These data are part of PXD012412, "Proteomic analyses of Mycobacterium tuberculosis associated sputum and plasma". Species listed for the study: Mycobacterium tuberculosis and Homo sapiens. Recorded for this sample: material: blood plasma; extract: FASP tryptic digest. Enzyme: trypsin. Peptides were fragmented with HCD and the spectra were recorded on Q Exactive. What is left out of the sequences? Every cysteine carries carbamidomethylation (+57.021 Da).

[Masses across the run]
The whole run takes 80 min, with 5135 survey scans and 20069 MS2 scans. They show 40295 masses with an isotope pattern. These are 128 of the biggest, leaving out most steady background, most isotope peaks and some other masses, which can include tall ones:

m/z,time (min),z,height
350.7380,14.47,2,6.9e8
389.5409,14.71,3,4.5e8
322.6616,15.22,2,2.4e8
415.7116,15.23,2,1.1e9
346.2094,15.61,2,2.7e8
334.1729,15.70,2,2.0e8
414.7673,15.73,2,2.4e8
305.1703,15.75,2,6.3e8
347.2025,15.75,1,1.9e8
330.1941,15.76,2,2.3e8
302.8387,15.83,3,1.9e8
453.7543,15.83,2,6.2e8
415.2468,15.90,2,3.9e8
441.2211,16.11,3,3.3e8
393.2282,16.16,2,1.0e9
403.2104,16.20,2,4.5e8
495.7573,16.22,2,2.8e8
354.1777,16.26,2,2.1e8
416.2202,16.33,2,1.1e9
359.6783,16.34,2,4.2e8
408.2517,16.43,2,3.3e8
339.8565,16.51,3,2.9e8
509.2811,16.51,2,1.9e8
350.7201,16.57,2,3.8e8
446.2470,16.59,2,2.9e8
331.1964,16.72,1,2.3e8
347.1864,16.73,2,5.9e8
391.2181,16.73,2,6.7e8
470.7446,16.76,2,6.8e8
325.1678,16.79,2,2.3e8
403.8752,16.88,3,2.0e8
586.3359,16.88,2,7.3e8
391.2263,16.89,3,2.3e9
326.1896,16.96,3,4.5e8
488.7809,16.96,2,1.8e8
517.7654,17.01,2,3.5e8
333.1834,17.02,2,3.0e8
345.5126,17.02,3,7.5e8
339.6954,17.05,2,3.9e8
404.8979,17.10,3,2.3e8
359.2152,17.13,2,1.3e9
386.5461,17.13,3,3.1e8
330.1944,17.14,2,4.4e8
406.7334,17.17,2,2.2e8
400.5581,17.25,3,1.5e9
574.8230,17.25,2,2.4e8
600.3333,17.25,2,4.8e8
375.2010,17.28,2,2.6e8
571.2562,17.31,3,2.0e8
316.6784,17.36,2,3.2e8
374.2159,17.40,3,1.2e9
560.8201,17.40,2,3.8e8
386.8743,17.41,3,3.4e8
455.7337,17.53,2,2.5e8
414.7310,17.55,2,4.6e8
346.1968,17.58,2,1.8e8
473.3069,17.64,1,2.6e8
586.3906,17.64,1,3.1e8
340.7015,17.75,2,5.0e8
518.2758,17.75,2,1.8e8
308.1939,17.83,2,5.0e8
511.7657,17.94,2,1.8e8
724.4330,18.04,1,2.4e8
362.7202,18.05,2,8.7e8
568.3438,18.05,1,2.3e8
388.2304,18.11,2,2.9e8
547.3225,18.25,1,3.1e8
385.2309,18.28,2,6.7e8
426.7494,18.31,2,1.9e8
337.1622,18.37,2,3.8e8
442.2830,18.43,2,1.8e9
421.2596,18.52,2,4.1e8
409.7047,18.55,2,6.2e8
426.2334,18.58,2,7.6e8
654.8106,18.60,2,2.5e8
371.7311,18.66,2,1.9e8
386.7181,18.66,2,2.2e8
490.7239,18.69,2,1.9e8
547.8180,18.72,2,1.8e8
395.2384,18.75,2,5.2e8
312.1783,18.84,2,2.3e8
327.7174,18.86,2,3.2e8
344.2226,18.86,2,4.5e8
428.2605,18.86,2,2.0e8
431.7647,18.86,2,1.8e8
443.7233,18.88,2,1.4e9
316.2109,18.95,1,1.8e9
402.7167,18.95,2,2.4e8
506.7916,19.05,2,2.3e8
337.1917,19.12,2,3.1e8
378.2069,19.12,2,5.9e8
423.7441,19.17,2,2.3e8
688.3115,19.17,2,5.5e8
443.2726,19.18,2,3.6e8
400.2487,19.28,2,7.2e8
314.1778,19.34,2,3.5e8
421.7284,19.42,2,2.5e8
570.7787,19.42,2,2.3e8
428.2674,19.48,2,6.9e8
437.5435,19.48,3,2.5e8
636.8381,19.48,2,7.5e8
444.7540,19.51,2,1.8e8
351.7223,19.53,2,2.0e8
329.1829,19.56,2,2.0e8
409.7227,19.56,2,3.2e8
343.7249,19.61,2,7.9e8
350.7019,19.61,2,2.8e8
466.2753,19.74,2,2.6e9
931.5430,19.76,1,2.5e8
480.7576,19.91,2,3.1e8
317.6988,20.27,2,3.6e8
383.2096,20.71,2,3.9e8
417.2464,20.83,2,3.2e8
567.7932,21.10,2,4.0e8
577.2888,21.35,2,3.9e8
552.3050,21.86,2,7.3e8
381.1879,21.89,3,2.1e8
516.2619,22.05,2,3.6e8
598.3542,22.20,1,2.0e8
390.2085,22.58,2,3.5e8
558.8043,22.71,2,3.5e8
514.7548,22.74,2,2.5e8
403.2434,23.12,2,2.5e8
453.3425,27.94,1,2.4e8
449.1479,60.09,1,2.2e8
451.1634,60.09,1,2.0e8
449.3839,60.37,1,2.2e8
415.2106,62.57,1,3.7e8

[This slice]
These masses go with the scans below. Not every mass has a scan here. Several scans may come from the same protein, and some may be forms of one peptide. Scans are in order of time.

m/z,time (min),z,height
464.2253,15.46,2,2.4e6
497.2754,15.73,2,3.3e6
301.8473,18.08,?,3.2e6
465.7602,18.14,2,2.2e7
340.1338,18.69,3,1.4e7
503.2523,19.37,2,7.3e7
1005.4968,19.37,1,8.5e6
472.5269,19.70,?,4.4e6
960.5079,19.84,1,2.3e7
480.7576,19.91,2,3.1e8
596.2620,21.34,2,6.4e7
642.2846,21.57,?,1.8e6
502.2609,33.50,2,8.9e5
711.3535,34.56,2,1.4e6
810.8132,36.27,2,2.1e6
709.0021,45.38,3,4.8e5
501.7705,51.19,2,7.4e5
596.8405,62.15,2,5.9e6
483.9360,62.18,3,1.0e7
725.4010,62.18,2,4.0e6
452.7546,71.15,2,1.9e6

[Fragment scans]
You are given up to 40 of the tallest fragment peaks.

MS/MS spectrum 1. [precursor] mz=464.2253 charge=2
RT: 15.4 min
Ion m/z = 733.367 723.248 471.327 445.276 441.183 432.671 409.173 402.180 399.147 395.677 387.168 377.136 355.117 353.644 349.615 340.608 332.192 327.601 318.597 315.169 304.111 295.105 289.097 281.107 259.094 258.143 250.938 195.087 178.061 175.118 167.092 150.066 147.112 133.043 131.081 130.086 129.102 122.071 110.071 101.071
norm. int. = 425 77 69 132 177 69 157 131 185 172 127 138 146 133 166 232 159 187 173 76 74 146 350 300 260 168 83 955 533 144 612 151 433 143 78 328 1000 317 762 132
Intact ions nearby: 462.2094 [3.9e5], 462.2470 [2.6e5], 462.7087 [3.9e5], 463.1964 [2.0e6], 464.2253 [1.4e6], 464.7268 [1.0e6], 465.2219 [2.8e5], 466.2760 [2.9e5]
ID: GHCQLGQK - 0.99
Protein: Complement component C6 (C6, P13671)
Labelled peaks:
ion	m/z
Q immonium	101.07
H immonium	110.07
y1-H2O	129.10
y1-NH3	130.09
C(cam) immonium	133.04
y1	147.11
a2	167.09
b2	195.09
y2-NH3	258.14
int. CQ	289.10
y3-NH3	315.17
y3	332.19
b3	355.12
int. CQL	402.18
y4	445.28
y6	733.37

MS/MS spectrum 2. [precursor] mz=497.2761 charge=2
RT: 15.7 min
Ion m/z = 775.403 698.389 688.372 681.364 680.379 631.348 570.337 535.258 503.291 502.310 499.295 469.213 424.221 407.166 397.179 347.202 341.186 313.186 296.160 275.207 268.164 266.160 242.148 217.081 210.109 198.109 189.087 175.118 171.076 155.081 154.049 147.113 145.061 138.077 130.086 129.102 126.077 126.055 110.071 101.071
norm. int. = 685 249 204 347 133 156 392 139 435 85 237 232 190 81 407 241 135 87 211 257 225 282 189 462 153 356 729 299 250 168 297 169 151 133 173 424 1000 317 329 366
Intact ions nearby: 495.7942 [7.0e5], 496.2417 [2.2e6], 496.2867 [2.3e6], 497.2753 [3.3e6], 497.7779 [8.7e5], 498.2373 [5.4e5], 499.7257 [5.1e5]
ID: (pyro)-QAIQASHKK - 0.99
Protein: Complement component C6 (C6, P13671)
Labelled peaks:
ion	m/z
Q immonium	101.07
H immonium	110.07
y1-H2O	129.10
y1-NH3	130.09
y1	147.11
a2	155.08
a3	268.16
y2	275.21
b3	296.16
int. AIQ	313.19
y6-NH3++	341.19
b4	424.22
y4	499.30
y5	570.34
y6-H2O	680.38
y6-NH3	681.36
y6	698.39

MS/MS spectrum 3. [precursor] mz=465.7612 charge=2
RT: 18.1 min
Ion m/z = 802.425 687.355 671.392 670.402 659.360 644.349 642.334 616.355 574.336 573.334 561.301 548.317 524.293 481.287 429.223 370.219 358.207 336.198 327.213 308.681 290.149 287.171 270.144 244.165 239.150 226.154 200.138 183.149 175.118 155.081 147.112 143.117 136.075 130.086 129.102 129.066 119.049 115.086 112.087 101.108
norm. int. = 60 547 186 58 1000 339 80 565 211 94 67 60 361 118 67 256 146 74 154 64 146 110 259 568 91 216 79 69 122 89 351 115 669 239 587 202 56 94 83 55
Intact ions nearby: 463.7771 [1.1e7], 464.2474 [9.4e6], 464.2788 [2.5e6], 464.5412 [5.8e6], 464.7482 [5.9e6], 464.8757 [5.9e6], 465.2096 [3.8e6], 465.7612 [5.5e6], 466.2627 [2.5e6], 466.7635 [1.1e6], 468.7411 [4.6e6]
ID: (carb)-AVRPGYPK - 0.80
Protein: Vitronectin (VTN, P04004), if the peptide is right
Labelled peaks:
ion	m/z
K immonium	101.11
R-NH3 immonium	112.09
y1-H2O	129.10
y1-NH3	130.09
Y immonium	136.08
y1	147.11
y2-H2O	226.15
y2	244.17
b3	370.22
b5	524.29
y5	561.30
a6	659.36
b6	687.36

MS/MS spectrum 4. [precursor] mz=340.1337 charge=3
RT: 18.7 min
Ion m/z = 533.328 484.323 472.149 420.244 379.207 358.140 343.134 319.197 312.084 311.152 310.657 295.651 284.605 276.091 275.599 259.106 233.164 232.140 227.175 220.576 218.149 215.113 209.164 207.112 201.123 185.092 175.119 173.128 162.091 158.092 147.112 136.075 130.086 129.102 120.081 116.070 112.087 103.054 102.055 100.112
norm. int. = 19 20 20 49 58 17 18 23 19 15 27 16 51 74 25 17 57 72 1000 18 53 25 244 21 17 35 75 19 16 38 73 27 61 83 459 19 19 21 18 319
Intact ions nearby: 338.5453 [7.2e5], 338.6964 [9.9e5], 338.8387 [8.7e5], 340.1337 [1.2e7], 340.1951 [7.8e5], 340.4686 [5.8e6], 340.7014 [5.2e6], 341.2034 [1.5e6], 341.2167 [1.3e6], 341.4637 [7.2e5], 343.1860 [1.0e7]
ID: no peptide assigned

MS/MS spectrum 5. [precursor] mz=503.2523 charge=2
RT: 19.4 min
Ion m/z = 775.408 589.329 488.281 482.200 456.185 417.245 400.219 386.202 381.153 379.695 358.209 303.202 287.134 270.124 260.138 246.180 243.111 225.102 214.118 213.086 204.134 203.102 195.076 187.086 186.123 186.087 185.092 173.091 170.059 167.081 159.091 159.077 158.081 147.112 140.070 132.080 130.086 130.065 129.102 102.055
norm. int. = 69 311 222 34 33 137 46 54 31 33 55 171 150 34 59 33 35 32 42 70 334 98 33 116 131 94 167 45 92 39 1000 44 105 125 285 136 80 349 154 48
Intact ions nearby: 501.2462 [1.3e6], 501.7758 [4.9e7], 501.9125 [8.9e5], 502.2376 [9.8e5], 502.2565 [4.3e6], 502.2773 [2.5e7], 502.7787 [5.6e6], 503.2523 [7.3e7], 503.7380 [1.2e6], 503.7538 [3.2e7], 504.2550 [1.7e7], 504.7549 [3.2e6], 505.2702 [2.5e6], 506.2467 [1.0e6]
ID: ETWTANVGK - 0.99
Protein: Prothrombin (F2, P00734)
Labelled peaks:
ion	m/z
a1	102.06
y1-H2O	129.10
y1-NH3	130.09
y1	147.11
W immonium	159.09
int. TA	173.09
int. AN	186.09
y2-H2O	186.12
a2	203.10
y2	204.13
b2-H2O	213.09
int. NV	214.12
int. TAN	287.13
y3	303.20
y7-NH3++	379.70
int. TANV	386.20
y4-NH3	400.22
y4	417.25
y5	488.28
y6	589.33
y7	775.41

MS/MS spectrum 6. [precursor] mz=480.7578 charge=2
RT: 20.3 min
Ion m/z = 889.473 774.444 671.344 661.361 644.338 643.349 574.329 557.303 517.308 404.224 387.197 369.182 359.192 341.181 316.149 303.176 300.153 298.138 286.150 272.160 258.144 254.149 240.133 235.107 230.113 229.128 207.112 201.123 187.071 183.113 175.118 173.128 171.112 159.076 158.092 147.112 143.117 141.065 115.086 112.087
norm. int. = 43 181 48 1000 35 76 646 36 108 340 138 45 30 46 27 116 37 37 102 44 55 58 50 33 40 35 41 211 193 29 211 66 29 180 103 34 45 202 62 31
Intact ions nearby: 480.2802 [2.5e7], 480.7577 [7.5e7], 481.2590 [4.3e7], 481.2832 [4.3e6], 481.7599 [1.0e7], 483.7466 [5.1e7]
ID: ADLSGITGAR - 0.99
Protein: Alpha-1-antichymotrypsin (SERPINA3, P01011)
Labelled peaks:
ion	m/z
R-NH3 immonium	112.09
int. GI-CO	143.12
y1-NH3	158.09
a2	159.08
int. GI	171.11
int. LS-CO	173.13
y1	175.12
int. LS-H2O	183.11
b2	187.07
int. LS	201.12
y2-NH3	229.13
int. TGA	230.11
int. LSG-H2O	240.13
int. LSG	258.14
a3	272.16
y3-NH3	286.15
int. DLS-H2O	298.14
b3	300.15
y3	303.18
int. DLS	316.15
int. SGIT	359.19
y4-NH3	387.20
y4	404.22
y5	517.31
y6	574.33
y7-H2O	643.35
y7-NH3	644.34
y7	661.36
y8	774.44
y9	889.47

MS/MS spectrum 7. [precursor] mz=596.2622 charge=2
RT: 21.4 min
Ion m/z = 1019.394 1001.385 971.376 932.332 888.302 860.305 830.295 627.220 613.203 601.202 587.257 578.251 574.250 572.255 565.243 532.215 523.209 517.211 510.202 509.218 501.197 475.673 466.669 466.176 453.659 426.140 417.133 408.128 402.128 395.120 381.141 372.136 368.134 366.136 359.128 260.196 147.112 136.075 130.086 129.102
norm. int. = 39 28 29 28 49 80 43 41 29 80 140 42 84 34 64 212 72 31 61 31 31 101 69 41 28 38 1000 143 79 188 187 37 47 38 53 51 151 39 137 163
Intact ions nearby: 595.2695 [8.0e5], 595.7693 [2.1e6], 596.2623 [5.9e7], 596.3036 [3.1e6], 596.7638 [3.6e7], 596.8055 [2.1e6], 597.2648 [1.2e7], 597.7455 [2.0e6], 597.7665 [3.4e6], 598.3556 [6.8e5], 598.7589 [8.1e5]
ID: SSGTSYPDVLK plus a calcium ion in place of two protons (+37.947 Da), site not determined - 0.40
Protein: Serine protease 1 (PRSS1, P00760, Bos taurus), a common contaminant, if the peptide is right
Labelled peaks:
ion	m/z
y1-H2O	129.10
y1-NH3	130.09
Y immonium	136.08
y1	147.11
y2	260.20
precursor-H2O++	587.26
b9	932.33

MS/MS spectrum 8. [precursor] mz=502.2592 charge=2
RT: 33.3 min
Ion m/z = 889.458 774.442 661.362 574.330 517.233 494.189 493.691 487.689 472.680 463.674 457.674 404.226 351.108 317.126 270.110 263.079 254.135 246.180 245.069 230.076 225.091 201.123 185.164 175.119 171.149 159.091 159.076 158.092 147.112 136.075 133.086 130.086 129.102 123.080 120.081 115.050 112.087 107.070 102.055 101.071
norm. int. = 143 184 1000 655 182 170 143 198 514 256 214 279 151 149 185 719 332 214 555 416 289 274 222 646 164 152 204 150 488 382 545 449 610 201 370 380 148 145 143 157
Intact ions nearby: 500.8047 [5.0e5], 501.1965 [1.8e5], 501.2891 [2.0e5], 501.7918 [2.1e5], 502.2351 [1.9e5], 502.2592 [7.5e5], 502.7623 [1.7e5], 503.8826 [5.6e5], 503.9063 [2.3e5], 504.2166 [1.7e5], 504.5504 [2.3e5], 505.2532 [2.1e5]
Compared with scan 6, the neutral mass is about 43.00 Da heavier. Shared peaks include that scan's y1, y4, y6, y7 and y8. Shifted by that mass: scan 6's b2 to 230.08.
ID: (carb)-ADLSGITGAR - 0.85
Protein: Alpha-1-antichymotrypsin (SERPINA3, P01011)
Labelled peaks:
ion	m/z
R-NH3 immonium	112.09
b1	115.05
y1-NH3	158.09
y1	175.12
b2	230.08
y4	404.23
y6	574.33
y7	661.36
y8	774.44

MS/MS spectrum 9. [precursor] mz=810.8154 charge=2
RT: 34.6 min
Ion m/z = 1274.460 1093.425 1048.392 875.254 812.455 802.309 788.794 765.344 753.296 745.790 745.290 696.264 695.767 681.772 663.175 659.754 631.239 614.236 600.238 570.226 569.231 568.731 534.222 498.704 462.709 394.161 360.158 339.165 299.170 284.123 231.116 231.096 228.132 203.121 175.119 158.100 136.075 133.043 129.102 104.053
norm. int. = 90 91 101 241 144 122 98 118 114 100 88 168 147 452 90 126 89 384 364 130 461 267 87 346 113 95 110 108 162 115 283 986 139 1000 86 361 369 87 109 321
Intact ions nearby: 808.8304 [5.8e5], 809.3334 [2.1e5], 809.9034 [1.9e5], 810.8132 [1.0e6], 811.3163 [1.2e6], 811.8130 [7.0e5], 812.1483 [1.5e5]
ID: MVETALTPDACYPD plus a potassium ion in place of a proton (+37.956 Da), site not determined - 0.40
Protein: Immunoglobulin J chain (JCHAIN, P01591), if the peptide is right
Labelled peaks:
ion	m/z
M immonium	104.05
C(cam) immonium	133.04
Y immonium	136.08
a2	203.12
y2	231.10
b2	231.12
b3	360.16
y3	394.16
precursor-NH3++	802.31
y7	875.25

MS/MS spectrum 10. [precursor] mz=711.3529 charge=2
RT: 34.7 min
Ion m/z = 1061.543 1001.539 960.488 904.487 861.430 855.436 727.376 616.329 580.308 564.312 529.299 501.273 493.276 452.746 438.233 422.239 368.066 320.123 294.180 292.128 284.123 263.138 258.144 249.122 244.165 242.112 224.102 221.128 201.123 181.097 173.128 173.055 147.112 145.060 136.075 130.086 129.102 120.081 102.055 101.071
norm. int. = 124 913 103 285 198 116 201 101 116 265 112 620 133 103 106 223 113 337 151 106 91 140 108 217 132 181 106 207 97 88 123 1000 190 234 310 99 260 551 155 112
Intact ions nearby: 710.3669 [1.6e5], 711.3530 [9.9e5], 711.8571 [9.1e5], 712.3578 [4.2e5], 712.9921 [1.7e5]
ID: (carb)-EFTPPVQAAYQK - 0.90
Protein: Hemoglobin subunit beta (HBB, P68871) (or a close relative)
Labelled peaks:
ion	m/z
Q immonium	101.07
E immonium	102.06
F immonium	120.08
y1-H2O	129.10
y1-NH3	130.09
Y immonium	136.08
a1	145.06
y1	147.11
b1	173.06
int. FT-CO	221.13
int. FT	249.12
y2-NH3	258.14
a2	292.13
int. PPV	294.18
b2	320.12
int. PPVQ	422.24
y3	438.23
y8++	452.75
int. PPVQA	493.28
y9++	501.27
int. PPVQAA	564.31
y5	580.31
y11-H2O++	616.33
y8	904.49
y9	1001.54

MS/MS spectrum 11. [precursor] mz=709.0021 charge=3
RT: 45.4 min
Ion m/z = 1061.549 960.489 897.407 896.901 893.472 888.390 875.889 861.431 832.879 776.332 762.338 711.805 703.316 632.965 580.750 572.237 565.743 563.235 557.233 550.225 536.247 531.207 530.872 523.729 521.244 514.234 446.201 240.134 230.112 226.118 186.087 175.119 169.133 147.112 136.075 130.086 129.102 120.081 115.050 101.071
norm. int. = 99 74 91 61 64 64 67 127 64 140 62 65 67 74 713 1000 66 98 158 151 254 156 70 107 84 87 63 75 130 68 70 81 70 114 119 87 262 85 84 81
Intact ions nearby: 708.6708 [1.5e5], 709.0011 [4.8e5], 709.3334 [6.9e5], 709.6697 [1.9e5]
ID: TNFAFRRPCFESLKADK with a calcium ion in place of two protons (+37.947 Da) (unlocalised) - 0.40
Protein: Afamin (AFM, P43652), if the peptide is right
Labelled peaks:
ion	m/z
F immonium	120.08
y1-H2O	129.10
y1-NH3	130.09
y1	147.11
precursor-NH3+++	703.32
b12++	776.33
b13++	832.88
b14-NH3++	888.39
b7	893.47
b14++	896.90
b14++ M+1	897.41

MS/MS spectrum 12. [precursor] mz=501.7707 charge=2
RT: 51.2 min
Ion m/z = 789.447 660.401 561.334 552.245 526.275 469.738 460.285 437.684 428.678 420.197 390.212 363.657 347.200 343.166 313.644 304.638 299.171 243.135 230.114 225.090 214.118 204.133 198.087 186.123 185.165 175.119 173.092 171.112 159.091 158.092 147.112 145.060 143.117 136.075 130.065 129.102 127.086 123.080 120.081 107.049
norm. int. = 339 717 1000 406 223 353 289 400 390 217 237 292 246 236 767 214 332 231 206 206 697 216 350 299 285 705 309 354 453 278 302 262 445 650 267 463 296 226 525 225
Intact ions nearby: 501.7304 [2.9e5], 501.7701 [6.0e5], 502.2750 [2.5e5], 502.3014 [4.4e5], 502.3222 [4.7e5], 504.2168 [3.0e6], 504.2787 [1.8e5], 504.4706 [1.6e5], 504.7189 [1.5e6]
ID: (carb)-TAVNALWGK - 0.40
Protein: Hemoglobin subunit delta (HBD, P02042) (or a close relative), if the peptide is right
Labelled peaks:
ion	m/z
y1-H2O	129.10
b1	145.06
y1	147.11
W immonium	159.09
y2-H2O	186.12
b2-H2O	198.09
y2	204.13
y3	390.21

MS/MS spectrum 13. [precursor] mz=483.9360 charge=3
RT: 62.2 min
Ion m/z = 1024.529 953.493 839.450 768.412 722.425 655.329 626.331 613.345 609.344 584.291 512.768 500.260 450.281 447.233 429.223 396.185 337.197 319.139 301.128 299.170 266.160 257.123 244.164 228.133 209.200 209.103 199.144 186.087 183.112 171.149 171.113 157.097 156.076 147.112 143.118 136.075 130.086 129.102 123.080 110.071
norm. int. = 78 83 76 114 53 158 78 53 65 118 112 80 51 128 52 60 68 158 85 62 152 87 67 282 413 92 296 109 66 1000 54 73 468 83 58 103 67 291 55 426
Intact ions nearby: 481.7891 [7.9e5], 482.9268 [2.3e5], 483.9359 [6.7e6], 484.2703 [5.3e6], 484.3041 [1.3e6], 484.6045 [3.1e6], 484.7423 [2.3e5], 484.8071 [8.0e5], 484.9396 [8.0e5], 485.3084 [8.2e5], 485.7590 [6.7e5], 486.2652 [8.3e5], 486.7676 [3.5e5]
ID: VVAGVANALAHKYH - 0.99
Protein: Hemoglobin subunit beta (HBB, P68871) (or a close relative)
Labelled peaks:
ion	m/z
H immonium	110.07
int. GV-CO	129.10
Y immonium	136.08
int. VA-CO	143.12
y1	156.08
int. GV	157.10
int. VA	171.11
a2	171.15
int. AN	186.09
b2	199.14
int. AH	209.10
int. VAG	228.13
int. ANA	257.12
int. HK	266.16
int. NAL	299.17
y2-H2O	301.13
y2	319.14
int. AHK	337.20
y3-H2O	429.22
y3	447.23
int. LAHK	450.28
int. AHKY	500.26
y9++	512.77
y4	584.29
y12++	626.33
y5	655.33
y6	768.41
y7	839.45
y8	953.49
y9	1024.53

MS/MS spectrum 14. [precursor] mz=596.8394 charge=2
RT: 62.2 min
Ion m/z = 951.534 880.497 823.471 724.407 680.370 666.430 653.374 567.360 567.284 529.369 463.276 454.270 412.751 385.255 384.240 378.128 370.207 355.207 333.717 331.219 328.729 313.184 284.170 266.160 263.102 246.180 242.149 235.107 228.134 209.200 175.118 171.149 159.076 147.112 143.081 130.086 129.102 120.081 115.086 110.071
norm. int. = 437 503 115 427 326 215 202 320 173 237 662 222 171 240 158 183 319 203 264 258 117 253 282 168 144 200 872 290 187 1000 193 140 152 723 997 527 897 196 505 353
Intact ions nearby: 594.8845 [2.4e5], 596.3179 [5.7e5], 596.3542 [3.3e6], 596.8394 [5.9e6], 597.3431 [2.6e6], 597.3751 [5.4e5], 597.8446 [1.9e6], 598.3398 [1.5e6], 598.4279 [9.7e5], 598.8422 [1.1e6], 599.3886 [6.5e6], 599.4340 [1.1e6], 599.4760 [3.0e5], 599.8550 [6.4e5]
ID: (carb)-VVAGVANALAHK - 0.90
Protein: Hemoglobin subunit beta (HBB, P68871) (or a close relative)
Labelled peaks:
ion	m/z
H immonium	110.07
a1	115.09
y1-H2O	129.10
y1-NH3	130.09
b1	143.08
y1	147.11
int. VAG	228.13
b2	242.15
y2-H2O	266.16
y2	284.17
b3	313.18
y3	355.21
b4	370.21
y6	653.37
y7	724.41
y8	823.47
y9	880.50
y10	951.53

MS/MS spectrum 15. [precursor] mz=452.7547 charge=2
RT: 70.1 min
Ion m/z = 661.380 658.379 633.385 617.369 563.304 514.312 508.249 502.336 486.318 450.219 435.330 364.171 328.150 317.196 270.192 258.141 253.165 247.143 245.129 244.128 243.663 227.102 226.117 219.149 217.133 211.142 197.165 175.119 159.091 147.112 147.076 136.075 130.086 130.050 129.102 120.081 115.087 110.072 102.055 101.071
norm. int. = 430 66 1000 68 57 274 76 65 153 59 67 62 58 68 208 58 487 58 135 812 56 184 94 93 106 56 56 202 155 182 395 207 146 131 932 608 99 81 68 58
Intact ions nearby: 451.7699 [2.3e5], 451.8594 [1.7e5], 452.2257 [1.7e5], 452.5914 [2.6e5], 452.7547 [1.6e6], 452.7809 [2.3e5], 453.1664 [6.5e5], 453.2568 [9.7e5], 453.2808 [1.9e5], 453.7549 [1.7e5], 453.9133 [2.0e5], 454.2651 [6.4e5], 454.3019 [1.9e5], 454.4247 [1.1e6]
ID: KDFRPNK - 0.90
Protein: Neurexin-3 (NRXN3, Q9Y4C0)
Labelled peaks:
ion	m/z
F immonium	120.08
y1-H2O	129.10
y1-NH3	130.09
y1	147.11
b2-H2O	226.12
b2-NH3	227.10
b2	244.13
y4	514.31
y5	661.38

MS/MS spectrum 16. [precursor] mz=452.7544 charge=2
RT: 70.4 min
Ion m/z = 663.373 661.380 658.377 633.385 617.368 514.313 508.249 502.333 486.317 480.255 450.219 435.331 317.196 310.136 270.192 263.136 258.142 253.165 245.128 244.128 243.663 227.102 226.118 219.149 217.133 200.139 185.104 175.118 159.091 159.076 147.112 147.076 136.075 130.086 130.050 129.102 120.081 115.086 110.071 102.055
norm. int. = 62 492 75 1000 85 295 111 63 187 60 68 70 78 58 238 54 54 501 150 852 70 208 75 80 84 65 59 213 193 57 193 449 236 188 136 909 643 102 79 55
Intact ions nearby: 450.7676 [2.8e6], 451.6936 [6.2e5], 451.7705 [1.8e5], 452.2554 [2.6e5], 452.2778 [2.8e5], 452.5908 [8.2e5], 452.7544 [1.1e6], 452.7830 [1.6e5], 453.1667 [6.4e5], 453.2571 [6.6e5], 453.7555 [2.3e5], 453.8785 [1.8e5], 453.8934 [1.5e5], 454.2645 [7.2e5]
The same precursor as scan 15 and at about the same time. Shared peaks include scan 15's b2, y1, y4 and y5.
ID: KDFRPNK - 0.90
Protein: Neurexin-3 (NRXN3, Q9Y4C0)
Labelled peaks:
ion	m/z
F immonium	120.08
y1-H2O	129.10
y1-NH3	130.09
y1	147.11
b2-H2O	226.12
b2-NH3	227.10
b2	244.13
y4	514.31
y5	661.38

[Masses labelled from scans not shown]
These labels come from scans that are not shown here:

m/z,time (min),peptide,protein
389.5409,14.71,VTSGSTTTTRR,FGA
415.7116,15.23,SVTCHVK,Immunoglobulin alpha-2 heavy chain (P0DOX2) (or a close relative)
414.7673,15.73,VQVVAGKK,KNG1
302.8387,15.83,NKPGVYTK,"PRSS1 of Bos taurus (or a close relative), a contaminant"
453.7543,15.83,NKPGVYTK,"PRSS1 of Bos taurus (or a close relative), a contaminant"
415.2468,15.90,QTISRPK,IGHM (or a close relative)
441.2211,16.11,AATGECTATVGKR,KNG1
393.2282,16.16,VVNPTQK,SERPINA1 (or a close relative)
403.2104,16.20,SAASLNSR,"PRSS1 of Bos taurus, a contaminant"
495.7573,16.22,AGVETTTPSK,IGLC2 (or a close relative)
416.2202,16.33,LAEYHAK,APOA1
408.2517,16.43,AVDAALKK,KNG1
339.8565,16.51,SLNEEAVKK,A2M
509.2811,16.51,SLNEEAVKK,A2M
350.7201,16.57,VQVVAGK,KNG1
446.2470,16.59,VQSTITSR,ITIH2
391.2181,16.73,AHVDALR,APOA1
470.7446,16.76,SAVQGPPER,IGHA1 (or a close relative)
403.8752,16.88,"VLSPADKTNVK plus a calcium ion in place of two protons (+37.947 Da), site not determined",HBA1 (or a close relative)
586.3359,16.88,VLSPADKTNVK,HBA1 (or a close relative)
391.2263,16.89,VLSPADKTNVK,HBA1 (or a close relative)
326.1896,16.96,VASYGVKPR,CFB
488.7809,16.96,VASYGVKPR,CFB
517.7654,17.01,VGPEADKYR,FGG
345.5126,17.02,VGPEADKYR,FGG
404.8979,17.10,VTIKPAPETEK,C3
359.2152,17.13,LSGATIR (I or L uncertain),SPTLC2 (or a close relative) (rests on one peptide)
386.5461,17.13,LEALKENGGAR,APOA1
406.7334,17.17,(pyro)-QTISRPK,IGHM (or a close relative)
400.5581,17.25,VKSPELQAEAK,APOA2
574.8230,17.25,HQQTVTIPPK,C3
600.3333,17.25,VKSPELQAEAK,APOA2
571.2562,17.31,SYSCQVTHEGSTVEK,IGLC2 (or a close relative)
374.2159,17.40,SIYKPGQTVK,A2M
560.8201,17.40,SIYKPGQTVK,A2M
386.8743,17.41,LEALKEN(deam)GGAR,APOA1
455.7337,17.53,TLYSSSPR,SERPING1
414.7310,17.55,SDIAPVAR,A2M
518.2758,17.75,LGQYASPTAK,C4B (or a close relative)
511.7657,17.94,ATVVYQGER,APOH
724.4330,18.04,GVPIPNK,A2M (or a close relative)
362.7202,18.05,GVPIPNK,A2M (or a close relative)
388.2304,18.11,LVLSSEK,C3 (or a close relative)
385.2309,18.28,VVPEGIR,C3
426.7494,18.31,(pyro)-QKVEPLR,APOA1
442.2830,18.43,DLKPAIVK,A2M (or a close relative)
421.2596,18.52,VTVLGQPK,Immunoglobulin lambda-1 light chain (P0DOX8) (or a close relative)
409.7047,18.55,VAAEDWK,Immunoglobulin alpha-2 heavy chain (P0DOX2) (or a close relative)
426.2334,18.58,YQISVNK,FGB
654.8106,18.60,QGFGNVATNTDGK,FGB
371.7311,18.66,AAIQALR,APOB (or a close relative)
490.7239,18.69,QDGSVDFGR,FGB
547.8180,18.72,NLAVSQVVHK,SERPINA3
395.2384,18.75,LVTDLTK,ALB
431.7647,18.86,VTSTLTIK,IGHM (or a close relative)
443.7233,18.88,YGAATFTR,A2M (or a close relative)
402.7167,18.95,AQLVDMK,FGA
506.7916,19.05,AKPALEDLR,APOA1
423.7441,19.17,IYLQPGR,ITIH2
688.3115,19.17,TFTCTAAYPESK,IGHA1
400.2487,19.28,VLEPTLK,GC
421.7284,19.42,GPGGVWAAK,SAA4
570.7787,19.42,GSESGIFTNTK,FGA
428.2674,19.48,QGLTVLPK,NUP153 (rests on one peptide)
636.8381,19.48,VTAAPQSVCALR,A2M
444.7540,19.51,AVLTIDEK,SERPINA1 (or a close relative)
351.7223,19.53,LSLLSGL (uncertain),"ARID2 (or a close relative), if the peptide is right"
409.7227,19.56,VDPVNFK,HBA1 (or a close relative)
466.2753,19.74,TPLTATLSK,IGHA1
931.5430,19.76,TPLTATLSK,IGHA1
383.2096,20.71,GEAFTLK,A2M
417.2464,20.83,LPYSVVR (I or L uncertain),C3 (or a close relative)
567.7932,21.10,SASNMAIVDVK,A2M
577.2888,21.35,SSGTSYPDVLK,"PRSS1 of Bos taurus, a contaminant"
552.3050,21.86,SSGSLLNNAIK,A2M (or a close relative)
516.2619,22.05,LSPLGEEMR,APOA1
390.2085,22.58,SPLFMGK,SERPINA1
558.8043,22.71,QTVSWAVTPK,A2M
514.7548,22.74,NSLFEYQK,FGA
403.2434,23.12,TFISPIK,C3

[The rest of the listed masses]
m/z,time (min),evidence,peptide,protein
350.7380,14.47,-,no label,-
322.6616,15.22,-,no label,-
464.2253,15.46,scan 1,GHCQLGQK,C6
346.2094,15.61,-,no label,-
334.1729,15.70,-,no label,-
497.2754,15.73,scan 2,(pyro)-QAIQASHKK,C6
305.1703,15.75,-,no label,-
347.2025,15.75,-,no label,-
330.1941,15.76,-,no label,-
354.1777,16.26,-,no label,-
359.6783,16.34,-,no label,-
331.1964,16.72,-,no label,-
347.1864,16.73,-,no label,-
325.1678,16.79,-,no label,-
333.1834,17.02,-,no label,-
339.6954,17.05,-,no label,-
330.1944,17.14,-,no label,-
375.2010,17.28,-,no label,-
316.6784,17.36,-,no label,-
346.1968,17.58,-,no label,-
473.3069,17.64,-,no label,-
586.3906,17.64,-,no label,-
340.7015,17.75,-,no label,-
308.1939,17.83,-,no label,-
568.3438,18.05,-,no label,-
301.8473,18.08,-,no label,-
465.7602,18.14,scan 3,(carb)-AVRPGYPK (uncertain),"VTN, if the peptide is right"
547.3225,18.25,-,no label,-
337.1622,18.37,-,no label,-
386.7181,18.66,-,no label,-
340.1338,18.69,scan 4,no label,-
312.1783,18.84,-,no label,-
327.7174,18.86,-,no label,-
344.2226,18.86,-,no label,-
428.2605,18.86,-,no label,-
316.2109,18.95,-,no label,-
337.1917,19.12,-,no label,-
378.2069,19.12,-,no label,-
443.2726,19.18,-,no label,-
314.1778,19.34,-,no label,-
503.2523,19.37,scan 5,ETWTANVGK,F2
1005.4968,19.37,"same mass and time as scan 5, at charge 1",ETWTANVGK,F2
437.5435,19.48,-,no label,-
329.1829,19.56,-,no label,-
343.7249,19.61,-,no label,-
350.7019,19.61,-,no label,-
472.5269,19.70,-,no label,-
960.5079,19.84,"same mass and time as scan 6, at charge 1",ADLSGITGAR,SERPINA3
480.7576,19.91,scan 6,ADLSGITGAR,SERPINA3
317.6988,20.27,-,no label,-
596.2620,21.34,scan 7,SSGTSYPDVLK with a calcium ion in place of two protons (+37.947 Da) (unlocalised) (only a guess),"PRSS1 of Bos taurus, a contaminant, if the peptide is right"
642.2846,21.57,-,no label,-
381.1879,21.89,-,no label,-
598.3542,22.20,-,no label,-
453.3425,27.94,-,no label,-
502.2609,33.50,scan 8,(carb)-ADLSGITGAR,SERPINA3
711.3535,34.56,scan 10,(carb)-EFTPPVQAAYQK,HBB (or a close relative)
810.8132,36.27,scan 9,MVETALTPDACYPD with a potassium ion in place of a proton (+37.956 Da) (unlocalised) (only a guess),"JCHAIN, if the peptide is right"
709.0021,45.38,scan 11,"TNFAFRRPCFESLKADK plus a calcium ion in place of two protons (+37.947 Da), site not determined (only a guess)","AFM, if the peptide is right"
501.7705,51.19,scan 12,(carb)-TAVNALWGK (only a guess),"HBD (or a close relative), if the peptide is right"
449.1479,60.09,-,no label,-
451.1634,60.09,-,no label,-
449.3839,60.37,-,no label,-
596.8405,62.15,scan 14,(carb)-VVAGVANALAHK,HBB (or a close relative)
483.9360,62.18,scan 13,VVAGVANALAHKYH,HBB (or a close relative)
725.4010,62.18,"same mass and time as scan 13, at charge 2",VVAGVANALAHKYH,HBB (or a close relative)
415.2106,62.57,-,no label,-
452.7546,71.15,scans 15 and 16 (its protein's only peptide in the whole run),KDFRPNK,NRXN3 (rests on one peptide)

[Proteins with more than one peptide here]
- Scans 1 and 2: 2 peptides of Complement component C6 (C6, P13671). These scans cover residues 301-309 and 771-778 of its 934 residues.
- Scans 10, 13 and 14: 3 peptides of Hemoglobin subunit beta (HBB, P68871). These scans cover residues 122-147 of its 147 residues. 2 of the peptides could also come from a close relative.